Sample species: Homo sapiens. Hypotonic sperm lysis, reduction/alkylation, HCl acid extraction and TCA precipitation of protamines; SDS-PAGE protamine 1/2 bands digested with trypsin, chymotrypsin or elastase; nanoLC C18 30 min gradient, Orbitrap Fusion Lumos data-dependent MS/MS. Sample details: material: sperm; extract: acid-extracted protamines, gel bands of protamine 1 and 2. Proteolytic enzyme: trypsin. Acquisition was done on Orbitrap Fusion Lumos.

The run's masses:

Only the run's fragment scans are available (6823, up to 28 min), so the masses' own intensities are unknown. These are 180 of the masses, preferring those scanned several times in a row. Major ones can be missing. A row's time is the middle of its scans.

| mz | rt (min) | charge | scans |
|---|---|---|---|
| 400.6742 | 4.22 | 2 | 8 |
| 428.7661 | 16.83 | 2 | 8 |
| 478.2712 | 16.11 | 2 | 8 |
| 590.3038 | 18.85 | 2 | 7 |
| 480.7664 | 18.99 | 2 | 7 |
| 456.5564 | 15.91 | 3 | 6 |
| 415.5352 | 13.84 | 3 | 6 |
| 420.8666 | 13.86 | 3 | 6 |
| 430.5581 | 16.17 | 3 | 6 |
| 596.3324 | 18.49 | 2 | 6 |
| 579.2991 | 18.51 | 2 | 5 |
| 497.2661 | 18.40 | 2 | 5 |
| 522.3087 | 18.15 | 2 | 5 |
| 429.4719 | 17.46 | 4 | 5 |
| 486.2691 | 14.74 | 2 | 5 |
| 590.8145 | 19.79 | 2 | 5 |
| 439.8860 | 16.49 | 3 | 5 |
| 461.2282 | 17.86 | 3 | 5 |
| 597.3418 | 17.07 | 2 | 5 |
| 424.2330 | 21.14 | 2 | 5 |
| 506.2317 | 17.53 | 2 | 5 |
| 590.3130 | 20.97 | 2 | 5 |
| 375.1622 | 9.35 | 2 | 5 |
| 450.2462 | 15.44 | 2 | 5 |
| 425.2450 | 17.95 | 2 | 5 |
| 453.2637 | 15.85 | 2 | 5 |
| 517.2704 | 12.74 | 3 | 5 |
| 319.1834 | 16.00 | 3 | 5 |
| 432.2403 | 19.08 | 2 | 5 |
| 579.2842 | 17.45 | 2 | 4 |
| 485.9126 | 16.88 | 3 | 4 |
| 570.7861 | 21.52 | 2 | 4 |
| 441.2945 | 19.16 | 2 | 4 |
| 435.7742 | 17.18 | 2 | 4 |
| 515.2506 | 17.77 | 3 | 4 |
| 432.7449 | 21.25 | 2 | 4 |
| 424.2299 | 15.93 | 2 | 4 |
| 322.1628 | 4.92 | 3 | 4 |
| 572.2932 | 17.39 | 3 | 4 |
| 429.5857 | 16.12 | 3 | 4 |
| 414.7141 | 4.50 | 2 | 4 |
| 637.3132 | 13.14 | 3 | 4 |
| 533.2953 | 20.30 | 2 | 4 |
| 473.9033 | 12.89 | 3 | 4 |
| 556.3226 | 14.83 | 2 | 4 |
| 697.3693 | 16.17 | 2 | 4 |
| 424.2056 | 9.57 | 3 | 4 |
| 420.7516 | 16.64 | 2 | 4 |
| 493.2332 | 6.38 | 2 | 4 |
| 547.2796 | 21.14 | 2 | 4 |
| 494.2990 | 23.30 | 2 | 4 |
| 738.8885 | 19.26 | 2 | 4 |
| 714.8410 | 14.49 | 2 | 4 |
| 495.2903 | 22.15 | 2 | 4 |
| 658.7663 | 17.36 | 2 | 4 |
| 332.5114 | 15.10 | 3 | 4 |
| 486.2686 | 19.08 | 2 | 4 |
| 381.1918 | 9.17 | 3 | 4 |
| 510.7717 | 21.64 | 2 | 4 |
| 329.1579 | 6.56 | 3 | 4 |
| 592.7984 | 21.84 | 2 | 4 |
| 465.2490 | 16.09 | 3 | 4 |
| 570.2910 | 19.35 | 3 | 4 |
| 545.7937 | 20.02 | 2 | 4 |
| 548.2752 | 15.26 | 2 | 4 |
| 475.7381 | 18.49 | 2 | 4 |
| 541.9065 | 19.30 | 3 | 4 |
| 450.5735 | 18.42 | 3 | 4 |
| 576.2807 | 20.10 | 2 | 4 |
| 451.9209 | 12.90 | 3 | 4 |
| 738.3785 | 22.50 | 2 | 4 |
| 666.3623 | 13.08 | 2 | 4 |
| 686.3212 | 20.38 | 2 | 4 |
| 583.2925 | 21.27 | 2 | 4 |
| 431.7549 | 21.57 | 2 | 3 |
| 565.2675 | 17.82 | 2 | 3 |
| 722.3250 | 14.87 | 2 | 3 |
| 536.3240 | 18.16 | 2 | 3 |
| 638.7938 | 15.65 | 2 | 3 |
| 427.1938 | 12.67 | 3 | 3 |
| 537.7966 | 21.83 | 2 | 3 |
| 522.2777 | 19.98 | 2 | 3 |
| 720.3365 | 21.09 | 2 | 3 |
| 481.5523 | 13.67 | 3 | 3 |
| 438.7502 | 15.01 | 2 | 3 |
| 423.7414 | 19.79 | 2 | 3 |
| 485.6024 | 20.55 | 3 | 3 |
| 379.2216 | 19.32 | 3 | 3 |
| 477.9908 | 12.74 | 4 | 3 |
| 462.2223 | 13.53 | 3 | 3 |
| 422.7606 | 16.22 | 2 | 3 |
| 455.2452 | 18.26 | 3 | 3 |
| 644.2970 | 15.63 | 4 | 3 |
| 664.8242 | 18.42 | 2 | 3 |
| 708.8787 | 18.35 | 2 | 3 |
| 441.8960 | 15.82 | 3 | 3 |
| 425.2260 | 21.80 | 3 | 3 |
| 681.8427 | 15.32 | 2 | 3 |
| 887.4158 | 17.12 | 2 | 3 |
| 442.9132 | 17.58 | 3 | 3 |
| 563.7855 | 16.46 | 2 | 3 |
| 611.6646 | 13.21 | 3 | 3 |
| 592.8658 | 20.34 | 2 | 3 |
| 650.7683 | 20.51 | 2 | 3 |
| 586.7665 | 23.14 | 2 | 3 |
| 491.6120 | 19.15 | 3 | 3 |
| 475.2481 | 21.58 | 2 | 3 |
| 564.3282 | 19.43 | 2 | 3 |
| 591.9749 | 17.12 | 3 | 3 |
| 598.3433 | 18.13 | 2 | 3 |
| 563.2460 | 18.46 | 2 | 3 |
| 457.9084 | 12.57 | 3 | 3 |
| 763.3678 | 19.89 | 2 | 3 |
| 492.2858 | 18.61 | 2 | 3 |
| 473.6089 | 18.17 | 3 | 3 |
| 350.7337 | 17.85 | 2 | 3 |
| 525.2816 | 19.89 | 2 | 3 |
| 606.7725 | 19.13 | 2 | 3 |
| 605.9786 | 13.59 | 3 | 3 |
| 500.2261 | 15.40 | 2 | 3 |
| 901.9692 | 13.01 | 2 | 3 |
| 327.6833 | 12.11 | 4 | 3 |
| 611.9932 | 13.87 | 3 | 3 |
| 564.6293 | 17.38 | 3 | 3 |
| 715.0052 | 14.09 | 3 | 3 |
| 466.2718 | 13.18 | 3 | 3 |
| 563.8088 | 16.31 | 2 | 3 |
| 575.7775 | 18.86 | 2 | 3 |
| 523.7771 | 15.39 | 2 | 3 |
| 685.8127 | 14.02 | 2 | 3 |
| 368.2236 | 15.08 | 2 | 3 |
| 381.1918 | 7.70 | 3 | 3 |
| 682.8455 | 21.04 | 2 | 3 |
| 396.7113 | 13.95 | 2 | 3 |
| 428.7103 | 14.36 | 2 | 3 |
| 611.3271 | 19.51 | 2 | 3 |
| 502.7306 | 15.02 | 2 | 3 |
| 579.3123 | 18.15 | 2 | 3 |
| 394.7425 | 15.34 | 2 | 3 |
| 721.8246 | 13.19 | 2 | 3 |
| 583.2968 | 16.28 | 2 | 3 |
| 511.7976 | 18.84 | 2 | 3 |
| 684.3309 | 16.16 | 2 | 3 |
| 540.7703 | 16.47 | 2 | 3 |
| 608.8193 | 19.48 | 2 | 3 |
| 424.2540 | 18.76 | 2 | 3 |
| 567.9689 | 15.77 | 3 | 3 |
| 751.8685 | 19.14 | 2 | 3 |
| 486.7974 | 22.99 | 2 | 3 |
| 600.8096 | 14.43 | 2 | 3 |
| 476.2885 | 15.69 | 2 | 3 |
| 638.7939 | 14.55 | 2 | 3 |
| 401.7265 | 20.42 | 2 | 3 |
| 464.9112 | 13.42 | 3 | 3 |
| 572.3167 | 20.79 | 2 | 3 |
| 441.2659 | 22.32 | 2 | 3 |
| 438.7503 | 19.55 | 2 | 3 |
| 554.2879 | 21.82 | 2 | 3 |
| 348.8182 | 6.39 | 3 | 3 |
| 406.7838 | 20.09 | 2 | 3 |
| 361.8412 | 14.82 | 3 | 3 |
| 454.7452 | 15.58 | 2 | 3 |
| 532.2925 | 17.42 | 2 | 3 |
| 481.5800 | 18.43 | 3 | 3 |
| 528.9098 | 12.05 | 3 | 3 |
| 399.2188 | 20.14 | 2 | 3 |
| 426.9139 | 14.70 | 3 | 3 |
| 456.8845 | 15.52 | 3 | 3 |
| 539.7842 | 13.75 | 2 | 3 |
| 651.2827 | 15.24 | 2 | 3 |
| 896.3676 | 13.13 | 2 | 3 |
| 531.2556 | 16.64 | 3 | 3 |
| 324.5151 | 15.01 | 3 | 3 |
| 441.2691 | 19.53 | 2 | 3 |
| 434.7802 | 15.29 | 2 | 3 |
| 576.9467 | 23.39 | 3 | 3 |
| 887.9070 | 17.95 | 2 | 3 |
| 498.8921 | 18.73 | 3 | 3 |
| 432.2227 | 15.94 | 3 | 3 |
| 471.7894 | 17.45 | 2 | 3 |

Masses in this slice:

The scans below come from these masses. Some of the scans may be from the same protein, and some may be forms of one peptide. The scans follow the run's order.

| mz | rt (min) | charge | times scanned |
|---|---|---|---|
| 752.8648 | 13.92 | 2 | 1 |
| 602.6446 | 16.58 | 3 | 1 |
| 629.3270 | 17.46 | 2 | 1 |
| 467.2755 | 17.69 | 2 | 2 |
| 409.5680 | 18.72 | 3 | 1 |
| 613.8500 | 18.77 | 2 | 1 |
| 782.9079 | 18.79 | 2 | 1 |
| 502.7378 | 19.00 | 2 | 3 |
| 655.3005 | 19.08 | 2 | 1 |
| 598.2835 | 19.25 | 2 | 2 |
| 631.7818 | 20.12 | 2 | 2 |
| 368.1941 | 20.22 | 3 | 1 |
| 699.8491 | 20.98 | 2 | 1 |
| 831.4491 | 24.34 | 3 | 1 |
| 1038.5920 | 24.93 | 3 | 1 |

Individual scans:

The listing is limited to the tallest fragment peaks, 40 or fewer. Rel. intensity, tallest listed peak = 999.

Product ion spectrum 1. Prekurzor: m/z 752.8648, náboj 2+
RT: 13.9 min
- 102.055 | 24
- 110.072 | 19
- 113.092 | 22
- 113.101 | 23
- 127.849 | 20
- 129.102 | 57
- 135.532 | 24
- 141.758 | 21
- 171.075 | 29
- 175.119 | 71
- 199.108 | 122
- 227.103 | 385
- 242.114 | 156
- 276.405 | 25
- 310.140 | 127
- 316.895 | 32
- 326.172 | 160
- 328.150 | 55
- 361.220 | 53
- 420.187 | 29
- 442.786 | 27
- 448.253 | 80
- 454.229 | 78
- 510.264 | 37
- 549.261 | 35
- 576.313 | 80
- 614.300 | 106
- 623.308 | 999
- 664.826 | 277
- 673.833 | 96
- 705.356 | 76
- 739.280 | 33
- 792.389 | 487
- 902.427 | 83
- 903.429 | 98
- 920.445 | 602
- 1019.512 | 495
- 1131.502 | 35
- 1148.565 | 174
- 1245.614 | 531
Potential peptides:
1. ASTPEVQSEQSSVR (99%)
Protein: Sperm acrosome membrane-associated protein 1 (SPACA1, Q9HBV2)
Fragment annotation:
- imm(E), 102.06
- y1, 175.12
- TP internal, 199.11
- PE internal, 227.10
- b3-H2O, 242.11
- TPE-H2O internal, 310.14
- PEV internal, 326.17
- TPE internal, 328.15
- y3, 361.22
- y4, 448.25
- PEVQ internal, 454.23
- y9²⁺, 510.26
- y5, 576.31
- y11-H2O²⁺, 614.30
- y11²⁺, 623.31
- y12-H2O²⁺, 664.83
- y12²⁺, 673.83
- y6, 705.36
- y7, 792.39
- y8-H2O, 902.43
- y8-NH3, 903.43
- y8, 920.45
- y9, 1019.51
- y10, 1148.57
- y11, 1245.61

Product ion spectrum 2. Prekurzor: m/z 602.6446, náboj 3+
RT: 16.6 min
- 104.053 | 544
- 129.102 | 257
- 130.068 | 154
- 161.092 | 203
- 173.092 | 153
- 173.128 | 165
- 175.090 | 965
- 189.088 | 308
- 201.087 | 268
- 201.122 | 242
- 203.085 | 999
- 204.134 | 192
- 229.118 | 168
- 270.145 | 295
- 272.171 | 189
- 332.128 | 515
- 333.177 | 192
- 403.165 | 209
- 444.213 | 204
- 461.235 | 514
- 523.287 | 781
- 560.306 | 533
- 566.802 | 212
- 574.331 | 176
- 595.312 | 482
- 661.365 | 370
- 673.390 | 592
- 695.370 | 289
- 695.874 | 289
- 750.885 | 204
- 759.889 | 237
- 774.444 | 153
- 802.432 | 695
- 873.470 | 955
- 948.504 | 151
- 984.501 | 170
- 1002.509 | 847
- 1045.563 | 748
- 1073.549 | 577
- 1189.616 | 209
Potential peptides:
1. TSVESLGSPSSLSSSKPR (99%)
Protein: Isoform 2 of Putative protein SPATA31J1 (SPATA31J1, A6NFR6-2) (or a close relative)
Fragment annotation:
- a2, 161.09
- b2, 189.09
- b3-H2O, 270.15
- y2, 272.17
- y10²⁺, 523.29
- y11²⁺, 566.80
- y5, 574.33
- y12²⁺, 595.31
- y6, 661.37
- y14²⁺, 695.37
- y14²⁺+i, 695.87
- y15-H2O²⁺, 750.89
- y15²⁺, 759.89
- y7, 774.44
- y9, 948.50
- y10, 1045.56
- y12, 1189.62

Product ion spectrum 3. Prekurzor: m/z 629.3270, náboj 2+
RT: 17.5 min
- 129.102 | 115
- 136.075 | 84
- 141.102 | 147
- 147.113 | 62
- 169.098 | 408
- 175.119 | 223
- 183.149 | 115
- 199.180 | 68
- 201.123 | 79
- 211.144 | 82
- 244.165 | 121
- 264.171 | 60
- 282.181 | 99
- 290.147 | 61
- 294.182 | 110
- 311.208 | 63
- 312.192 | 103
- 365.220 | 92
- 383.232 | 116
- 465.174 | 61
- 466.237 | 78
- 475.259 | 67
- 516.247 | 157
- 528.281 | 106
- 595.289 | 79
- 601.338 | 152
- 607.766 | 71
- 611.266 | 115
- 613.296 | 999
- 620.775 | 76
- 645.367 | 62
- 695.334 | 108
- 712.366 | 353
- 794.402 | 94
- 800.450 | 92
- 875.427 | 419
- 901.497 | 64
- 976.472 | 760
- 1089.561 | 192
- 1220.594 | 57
Potential peptides:
1. APITYVPPEDR (99%)
Protein: Stabilizer of axonemal microtubules 1 (SAXO1, Q8IYX7)
Fragment annotation:
- imm(Y), 136.08
- a2, 141.10
- b2, 169.10
- y1, 175.12
- PI-CO internal, 183.15
- PI internal, 211.14
- b3-H2O, 264.17
- b3, 282.18
- y2, 290.15
- VPP internal, 294.18
- PIT internal, 312.19
- b4-H2O, 365.22
- b4, 383.23
- PITY internal, 475.26
- y4, 516.25
- b5-H2O, 528.28
- y5-H2O, 595.29
- y5, 613.30
- b6, 645.37
- y6-NH3, 695.33
- y6, 712.37
- y7, 875.43
- y8, 976.47
- y9, 1089.56

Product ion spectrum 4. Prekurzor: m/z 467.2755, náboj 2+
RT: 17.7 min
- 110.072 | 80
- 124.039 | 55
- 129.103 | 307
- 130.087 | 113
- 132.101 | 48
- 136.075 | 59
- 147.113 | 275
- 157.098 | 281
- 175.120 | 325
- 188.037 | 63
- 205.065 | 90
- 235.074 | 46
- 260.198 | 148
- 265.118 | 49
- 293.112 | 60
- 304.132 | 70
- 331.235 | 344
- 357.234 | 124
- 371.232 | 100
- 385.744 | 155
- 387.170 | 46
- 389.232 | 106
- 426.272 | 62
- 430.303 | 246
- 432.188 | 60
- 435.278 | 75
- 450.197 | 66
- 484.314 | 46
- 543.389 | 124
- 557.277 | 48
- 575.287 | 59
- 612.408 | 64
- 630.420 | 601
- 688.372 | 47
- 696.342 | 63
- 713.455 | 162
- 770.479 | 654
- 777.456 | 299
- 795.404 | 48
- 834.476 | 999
Potential peptides:
1. VGM(ox)SLVALK (99%)
Protein: Histone H1t (H1-6, P22492)
Fragment annotation:
- a2, 129.10
- y1-NH3, 130.09
- y1, 147.11
- b2, 157.10
- GM(ox) internal, 205.07
- M(ox)S internal, 235.07
- y2, 260.20
- b3, 304.13
- y3, 331.24
- y7-CH4SO²⁺, 357.23
- SLVA internal, 371.23
- y7²⁺, 389.23
- y4, 430.30
- p-CH4SO²⁺, 435.28
- y5, 543.39
- y6-H2O, 612.41
- y6, 630.42
- y7-CH4SO, 713.46
- y8-CH4SO, 770.48
- y7, 777.46
- y8, 834.48

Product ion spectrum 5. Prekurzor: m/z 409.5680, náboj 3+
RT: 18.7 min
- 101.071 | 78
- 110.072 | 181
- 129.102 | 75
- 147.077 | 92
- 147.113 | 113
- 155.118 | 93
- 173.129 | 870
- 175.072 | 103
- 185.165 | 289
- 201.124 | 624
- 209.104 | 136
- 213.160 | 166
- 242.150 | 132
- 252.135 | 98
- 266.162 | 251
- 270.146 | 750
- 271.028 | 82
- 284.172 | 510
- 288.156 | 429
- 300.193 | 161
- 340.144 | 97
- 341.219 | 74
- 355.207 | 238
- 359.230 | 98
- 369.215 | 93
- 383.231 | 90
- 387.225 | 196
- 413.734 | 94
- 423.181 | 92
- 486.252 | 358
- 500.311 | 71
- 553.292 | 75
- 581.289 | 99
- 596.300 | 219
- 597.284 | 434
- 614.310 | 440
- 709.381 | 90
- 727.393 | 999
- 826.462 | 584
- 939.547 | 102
Potential peptides:
1. LSSLVIQMAHK (99%)
Protein: A-kinase anchor protein 4 (AKAP4, Q5JQC9)
Fragment annotation:
- imm(Q), 101.07
- imm(H), 110.07
- y1-H2O, 129.10
- SS-CO internal, 147.08
- y1, 147.11
- a2, 173.13
- SS internal, 175.07
- LV-CO internal, 185.17
- b2, 201.12
- AH internal, 209.10
- LV internal, 213.16
- IQ internal, 242.15
- y2-H2O, 266.16
- b3-H2O, 270.15
- y2, 284.17
- b3, 288.16
- SLV internal, 300.19
- MAH internal, 340.14
- VIQ internal, 341.22
- y3, 355.21
- b4-H2O, 383.23
- SSLV internal, 387.23
- y7²⁺, 413.73
- y4, 486.25
- b5, 500.31
- y5-NH3, 597.28
- y5, 614.31
- y6, 727.39
- y7, 826.46
- y8, 939.55

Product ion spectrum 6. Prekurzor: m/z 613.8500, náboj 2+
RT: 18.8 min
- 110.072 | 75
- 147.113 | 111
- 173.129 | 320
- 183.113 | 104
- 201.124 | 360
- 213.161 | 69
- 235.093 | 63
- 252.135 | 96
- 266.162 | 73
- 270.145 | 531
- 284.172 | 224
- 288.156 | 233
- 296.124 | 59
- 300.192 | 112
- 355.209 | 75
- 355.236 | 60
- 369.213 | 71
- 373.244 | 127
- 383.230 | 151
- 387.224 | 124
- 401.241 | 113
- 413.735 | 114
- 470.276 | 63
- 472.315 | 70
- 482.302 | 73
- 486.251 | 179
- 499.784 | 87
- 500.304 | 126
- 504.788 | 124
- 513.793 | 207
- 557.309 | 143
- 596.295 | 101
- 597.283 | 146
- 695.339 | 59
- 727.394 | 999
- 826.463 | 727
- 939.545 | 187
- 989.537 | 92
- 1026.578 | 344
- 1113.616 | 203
Same neutral mass as scan 5, at another charge and at about the same time. The peaks in common include scan 5's y1, y2, y3, y4, y6, y7, y7²⁺ and y8.
Potential peptides:
1. LSSLVIQMAHK (99%)
Protein: A-kinase anchor protein 4 (AKAP4, Q5JQC9)
Fragment annotation:
- imm(H), 110.07
- y1, 147.11
- a2, 173.13
- b2-H2O, 183.11
- b2, 201.12
- LV internal, 213.16
- y2-H2O, 266.16
- b3-H2O, 270.15
- y2, 284.17
- b3, 288.16
- SLV internal, 300.19
- y3, 355.21
- a4, 373.24
- b4-H2O, 383.23
- SSLV internal, 387.22
- b4, 401.24
- y7²⁺, 413.74
- y8²⁺, 470.28
- a5, 472.32
- b5-H2O, 482.30
- y4, 486.25
- b5, 500.30
- y9-H2O²⁺, 504.79
- y9²⁺, 513.79
- y10²⁺, 557.31
- y5-NH3, 597.28
- y6, 727.39
- y7, 826.46
- y8, 939.55
- y9, 1026.58
- y10, 1113.62

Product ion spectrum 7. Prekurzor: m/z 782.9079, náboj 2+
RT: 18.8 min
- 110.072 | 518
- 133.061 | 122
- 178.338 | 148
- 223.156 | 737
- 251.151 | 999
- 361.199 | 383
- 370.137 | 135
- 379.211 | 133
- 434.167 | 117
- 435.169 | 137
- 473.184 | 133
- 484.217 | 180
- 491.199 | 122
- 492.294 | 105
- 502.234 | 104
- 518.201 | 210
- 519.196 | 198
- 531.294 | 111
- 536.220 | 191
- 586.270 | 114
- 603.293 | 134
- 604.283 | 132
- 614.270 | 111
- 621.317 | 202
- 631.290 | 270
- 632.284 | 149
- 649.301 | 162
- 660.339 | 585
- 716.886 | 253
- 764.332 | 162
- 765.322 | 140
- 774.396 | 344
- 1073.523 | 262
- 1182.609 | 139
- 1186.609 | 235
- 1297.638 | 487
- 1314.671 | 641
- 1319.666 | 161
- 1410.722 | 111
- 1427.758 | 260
Potential peptides:
1. HLQLAIRNDEELN (99%)
Protein: Histone H2A type 1-A (H2AC1, Q96QV6) (or a close relative)
Fragment annotation:
- imm(H), 110.07
- y1, 133.06
- a2, 223.16
- b2, 251.15
- b3-H2O, 361.20
- b3, 379.21
- b4, 492.29
- b9²⁺, 531.29
- b11²⁺, 660.34
- b12²⁺, 716.89
- p-NH3²⁺, 774.40
- y9, 1073.52
- y10, 1186.61
- y11-NH3, 1297.64
- y11, 1314.67
- b11, 1319.67
- y12-NH3, 1410.72
- y12, 1427.76

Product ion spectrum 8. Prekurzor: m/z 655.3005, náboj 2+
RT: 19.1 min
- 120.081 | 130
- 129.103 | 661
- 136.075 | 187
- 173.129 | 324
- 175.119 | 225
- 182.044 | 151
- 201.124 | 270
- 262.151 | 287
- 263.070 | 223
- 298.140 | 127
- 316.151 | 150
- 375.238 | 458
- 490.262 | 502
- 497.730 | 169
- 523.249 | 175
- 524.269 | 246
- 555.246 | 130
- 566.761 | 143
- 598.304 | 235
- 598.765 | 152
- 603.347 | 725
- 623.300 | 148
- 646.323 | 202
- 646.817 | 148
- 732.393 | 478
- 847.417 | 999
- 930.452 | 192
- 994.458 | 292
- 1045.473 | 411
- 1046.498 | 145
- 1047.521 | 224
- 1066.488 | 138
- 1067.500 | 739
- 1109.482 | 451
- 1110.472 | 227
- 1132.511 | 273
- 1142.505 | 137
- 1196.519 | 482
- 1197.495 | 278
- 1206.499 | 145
Potential peptides:
1. LSDM(ox)DELDLSR (99%)
Protein: Leucine-rich repeat-containing protein 18 (LRRC18, Q8N456)
Fragment annotation:
- a2, 173.13
- y1, 175.12
- b2, 201.12
- y2, 262.15
- DM(ox) internal, 263.07
- b3-H2O, 298.14
- b3, 316.15
- y3, 375.24
- y4, 490.26
- y8²⁺, 497.73
- y9-CH4SO²⁺, 523.25
- y9²⁺, 555.25
- y10-CH4SO²⁺, 566.76
- y10²⁺, 598.77
- y5, 603.35
- p-CH4SO²⁺, 623.30
- y6, 732.39
- y7, 847.42
- y8-CH4SO, 930.45
- y8, 994.46
- y9, 1109.48
- y10-CH4SO, 1132.51
- y10, 1196.52

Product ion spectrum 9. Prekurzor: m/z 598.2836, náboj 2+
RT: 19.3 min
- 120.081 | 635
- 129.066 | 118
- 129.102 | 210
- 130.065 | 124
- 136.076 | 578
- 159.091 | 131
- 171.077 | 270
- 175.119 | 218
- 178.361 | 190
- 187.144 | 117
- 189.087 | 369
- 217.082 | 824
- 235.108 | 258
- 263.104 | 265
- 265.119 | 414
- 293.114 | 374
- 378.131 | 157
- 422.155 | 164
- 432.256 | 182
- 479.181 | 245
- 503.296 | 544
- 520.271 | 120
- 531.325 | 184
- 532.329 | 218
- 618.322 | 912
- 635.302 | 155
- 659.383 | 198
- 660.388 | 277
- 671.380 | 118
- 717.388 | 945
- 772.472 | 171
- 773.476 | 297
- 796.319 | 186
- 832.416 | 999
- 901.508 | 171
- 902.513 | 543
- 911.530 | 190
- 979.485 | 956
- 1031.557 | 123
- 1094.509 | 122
Potential peptides:
1. TDFDVDSQIR (99%)
Protein: Cilia- and flagella-associated protein 44 (CFAP44, Q96MT7)
Fragment annotation:
- imm(F), 120.08
- y1, 175.12
- a2, 189.09
- b2, 217.08
- DF-CO internal, 235.11
- DF internal, 263.10
- DFD internal, 378.13
- b4, 479.18
- y4, 503.30
- y5, 618.32
- y6, 717.39
- y7, 832.42
- y8, 979.49
- y9, 1094.51
Likely interfering peptide: YEELQVTVGR (2+), giving b2 293.11, b3 422.16, y4 432.26, y5 531.33, y6 659.38, y7 772.47, y8 901.51

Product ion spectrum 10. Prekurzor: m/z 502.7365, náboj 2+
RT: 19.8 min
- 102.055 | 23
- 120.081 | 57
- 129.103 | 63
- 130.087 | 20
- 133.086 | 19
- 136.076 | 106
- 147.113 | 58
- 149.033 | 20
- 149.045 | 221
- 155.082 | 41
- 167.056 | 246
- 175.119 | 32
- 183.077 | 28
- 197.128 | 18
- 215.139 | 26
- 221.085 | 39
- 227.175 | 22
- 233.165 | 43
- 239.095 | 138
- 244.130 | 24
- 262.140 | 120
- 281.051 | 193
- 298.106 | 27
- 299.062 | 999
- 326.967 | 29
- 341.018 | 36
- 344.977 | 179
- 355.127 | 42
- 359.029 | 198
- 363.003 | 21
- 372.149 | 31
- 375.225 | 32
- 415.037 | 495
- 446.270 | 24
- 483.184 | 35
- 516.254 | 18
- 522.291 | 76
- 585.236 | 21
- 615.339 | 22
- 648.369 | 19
Potential peptides: no reliable match

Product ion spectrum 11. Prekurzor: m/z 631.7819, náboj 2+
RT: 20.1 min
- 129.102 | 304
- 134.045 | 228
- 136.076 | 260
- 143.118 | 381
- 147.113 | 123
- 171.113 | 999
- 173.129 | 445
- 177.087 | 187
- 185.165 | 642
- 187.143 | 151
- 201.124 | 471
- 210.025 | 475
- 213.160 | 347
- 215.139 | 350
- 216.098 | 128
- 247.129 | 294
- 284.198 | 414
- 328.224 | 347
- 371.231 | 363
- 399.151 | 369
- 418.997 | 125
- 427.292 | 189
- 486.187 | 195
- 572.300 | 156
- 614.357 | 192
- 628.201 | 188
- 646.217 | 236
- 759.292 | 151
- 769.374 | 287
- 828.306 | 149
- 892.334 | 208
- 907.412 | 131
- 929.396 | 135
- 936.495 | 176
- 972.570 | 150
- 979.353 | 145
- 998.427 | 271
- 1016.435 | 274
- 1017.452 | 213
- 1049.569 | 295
Potential peptides:
1. AVISPDGEC(cam)SID (99%)
Protein: A-kinase anchor protein 4 (AKAP4, Q5JQC9)
Fragment annotation:
- y1, 134.05
- a2, 143.12
- b2, 171.11
- y2, 247.13
- b3, 284.20
- b4, 371.23
- PDGE internal, 399.15
- PDGEC(cam)S internal, 646.22
- b8, 769.37
- y8, 892.33
- b9, 929.40
- b10-H2O, 998.43
- b10, 1016.44

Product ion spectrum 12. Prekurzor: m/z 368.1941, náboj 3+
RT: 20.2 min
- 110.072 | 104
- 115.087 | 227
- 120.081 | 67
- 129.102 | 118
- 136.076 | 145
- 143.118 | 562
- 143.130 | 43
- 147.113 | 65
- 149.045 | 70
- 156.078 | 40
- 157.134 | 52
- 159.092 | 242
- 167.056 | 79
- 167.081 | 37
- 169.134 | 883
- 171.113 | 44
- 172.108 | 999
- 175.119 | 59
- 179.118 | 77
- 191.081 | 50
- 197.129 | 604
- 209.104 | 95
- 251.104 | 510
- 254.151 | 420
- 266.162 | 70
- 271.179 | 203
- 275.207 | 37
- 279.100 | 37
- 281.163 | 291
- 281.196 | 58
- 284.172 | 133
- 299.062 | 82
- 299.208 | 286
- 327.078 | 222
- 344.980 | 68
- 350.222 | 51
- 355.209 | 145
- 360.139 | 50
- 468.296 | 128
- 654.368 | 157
Potential peptides:
1. GIDYWLAHK (99%)
Protein: Alpha-lactalbumin (LALBA, P00709)
Fragment annotation:
- imm(H), 110.07
- y1-H2O, 129.10
- imm(Y), 136.08
- a2, 143.12
- y1, 147.11
- imm(W), 159.09
- b2, 171.11
- y2-H2O, 266.16
- y2, 284.17
- y3, 355.21
- y4, 468.30
- y5, 654.37

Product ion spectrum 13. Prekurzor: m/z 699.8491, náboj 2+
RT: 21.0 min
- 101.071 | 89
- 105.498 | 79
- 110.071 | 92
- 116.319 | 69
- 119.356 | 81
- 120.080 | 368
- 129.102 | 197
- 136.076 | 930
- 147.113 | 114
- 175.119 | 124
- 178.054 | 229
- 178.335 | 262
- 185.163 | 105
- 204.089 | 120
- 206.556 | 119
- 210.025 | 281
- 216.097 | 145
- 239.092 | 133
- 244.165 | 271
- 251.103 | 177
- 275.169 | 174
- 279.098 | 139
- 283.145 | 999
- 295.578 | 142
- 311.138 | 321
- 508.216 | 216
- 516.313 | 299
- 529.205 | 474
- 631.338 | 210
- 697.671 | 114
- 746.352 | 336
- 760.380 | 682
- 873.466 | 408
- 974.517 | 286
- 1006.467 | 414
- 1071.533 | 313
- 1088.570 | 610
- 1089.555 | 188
Potential peptides:
1. YFNTIEDLQQK (99%)
Protein: Keratin, type I cytoskeletal 40 (KRT40, Q6A162) (or a close relative)
Fragment annotation:
- imm(Q), 101.07
- imm(F), 120.08
- y1-H2O, 129.10
- imm(Y), 136.08
- y1, 147.11
- NT internal, 216.10
- y2, 275.17
- a2, 283.15
- b2, 311.14
- b4-H2O, 508.22
- y4, 516.31
- y5, 631.34
- y6, 760.38
- y7, 873.47
- y8, 974.52
- y9-NH3, 1071.53
- y9, 1088.57

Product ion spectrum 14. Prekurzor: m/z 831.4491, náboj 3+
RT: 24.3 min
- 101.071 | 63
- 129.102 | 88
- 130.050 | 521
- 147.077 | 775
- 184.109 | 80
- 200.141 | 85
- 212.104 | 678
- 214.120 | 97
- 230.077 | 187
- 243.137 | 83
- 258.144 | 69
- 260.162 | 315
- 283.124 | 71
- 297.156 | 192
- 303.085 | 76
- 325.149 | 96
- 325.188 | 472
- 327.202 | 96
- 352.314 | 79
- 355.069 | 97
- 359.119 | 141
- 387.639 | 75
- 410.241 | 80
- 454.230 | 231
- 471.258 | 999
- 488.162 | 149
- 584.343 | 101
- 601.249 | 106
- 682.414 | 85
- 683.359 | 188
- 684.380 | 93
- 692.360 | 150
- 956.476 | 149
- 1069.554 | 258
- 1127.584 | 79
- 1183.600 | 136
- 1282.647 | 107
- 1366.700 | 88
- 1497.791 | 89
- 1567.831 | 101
Potential peptides:
1. NDEELNKLLGGVTIAQGGVLPNIQ (99%)
Protein: Histone H2A type 1-A (H2AC1, Q96QV6) (or a close relative)
Fragment annotation:
- imm(Q), 101.07
- y1-NH3, 130.05
- y1, 147.08
- PN-CO internal, 184.11
- PN internal, 212.10
- GGV internal, 214.12
- b2, 230.08
- y2-NH3, 243.14
- GVT internal, 258.14
- y2, 260.16
- LPN internal, 325.19
- LGGV internal, 327.20
- b3, 359.12
- y4-NH3, 454.23
- y4, 471.26
- b4, 488.16
- y5, 584.34
- b5, 601.25
- b13-H2O²⁺, 683.36
- b13²⁺, 692.36
- b8, 956.48
- b9, 1069.55
- b11, 1183.60
- b12, 1282.65
- b13-NH3, 1366.70
- b15, 1567.83

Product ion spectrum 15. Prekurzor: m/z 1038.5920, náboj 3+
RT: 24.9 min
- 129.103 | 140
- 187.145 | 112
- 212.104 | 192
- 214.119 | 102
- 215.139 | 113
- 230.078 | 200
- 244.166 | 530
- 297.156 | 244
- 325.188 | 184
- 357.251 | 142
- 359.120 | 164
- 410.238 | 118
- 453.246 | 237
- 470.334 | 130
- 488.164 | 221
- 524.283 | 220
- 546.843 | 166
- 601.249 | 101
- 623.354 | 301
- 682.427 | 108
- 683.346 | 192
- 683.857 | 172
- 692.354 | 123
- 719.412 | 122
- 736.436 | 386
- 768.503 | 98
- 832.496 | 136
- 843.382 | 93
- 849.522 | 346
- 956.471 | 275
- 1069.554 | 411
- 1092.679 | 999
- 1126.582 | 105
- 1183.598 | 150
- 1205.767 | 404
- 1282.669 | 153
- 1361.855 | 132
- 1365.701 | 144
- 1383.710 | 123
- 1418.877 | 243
Against scan 14, the neutral mass is about 621.43 Da heavier. Recurring here: that scan's b3, b4, b5, b8, b9, b11, b12 and b13²⁺. Moved by the same mass: that scan's y1 to 768.50 (y7 here), y4 to 1092.68 (y10 here), y5 to 1205.77 (y11 here).
Potential peptides:
1. NDEELNKLLGGVTIAQGGVLPNIQAVLLPK (99%)
Protein: Histone H2A type 1-A (H2AC1, Q96QV6) (or a close relative)
Fragment annotation:
- y1-H2O, 129.10
- TI-CO internal, 187.15
- PN internal, 212.10
- GGV internal, 214.12
- TI internal, 215.14
- b2, 230.08
- y2, 244.17
- LPN internal, 325.19
- y3, 357.25
- b3, 359.12
- PNIQ internal, 453.25
- y4, 470.33
- b4, 488.16
- PNIQA internal, 524.28
- y10²⁺, 546.84
- b5, 601.25
- PNIQAV internal, 623.35
- b13²⁺, 692.35
- y7, 768.50
- b7, 843.38
- b8, 956.47
- b9, 1069.55
- y10, 1092.68
- b10, 1126.58
- b11, 1183.60
- y11, 1205.77
- b12, 1282.67
- y13, 1361.86
- b13-H2O, 1365.70
- b13, 1383.71
- y14, 1418.88

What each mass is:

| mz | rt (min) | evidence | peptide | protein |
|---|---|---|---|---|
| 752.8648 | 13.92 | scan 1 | ASTPEVQSEQSSVR | SPACA1 |
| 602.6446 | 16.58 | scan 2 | TSVESLGSPSSLSSSKPR | SPATA31J1 (or a close relative) |
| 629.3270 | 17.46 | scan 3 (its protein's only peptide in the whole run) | APITYVPPEDR | SAXO1 (rests on one peptide) |
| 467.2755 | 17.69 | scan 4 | VGM(ox)SLVALK | H1-6 |
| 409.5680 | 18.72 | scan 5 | LSSLVIQMAHK | AKAP4 |
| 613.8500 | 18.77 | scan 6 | LSSLVIQMAHK | AKAP4 |
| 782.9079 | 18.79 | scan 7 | HLQLAIRNDEELN | H2AC1 (or a close relative) |
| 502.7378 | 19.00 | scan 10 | unknown | - |
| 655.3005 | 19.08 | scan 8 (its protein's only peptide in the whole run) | LSDM(ox)DELDLSR | LRRC18 (rests on one peptide) |
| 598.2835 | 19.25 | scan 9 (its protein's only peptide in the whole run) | TDFDVDSQIR | CFAP44 (rests on one peptide) |
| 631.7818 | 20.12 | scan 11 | AVISPDGEC(cam)SID | AKAP4 |
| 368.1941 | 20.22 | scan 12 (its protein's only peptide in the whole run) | GIDYWLAHK | LALBA (rests on one peptide) |
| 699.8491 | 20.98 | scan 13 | YFNTIEDLQQK | KRT40 (or a close relative) |
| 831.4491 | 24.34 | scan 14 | NDEELNKLLGGVTIAQGGVLPNIQ | H2AC1 (or a close relative) |
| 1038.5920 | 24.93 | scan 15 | NDEELNKLLGGVTIAQGGVLPNIQAVLLPK | H2AC1 (or a close relative) |

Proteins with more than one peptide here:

- Scans 5, 6 and 11: 2 peptides of A-kinase anchor protein 4 (AKAP4, Q5JQC9). These scans cover residues 204-215 and 224-234 of its 854 residues.
- Scans 7, 14 and 15: 3 peptides of Histone H2A type 1-A (H2AC1, Q96QV6). These scans cover residues 83-119 of its 131 residues. Each could also come from a close relative.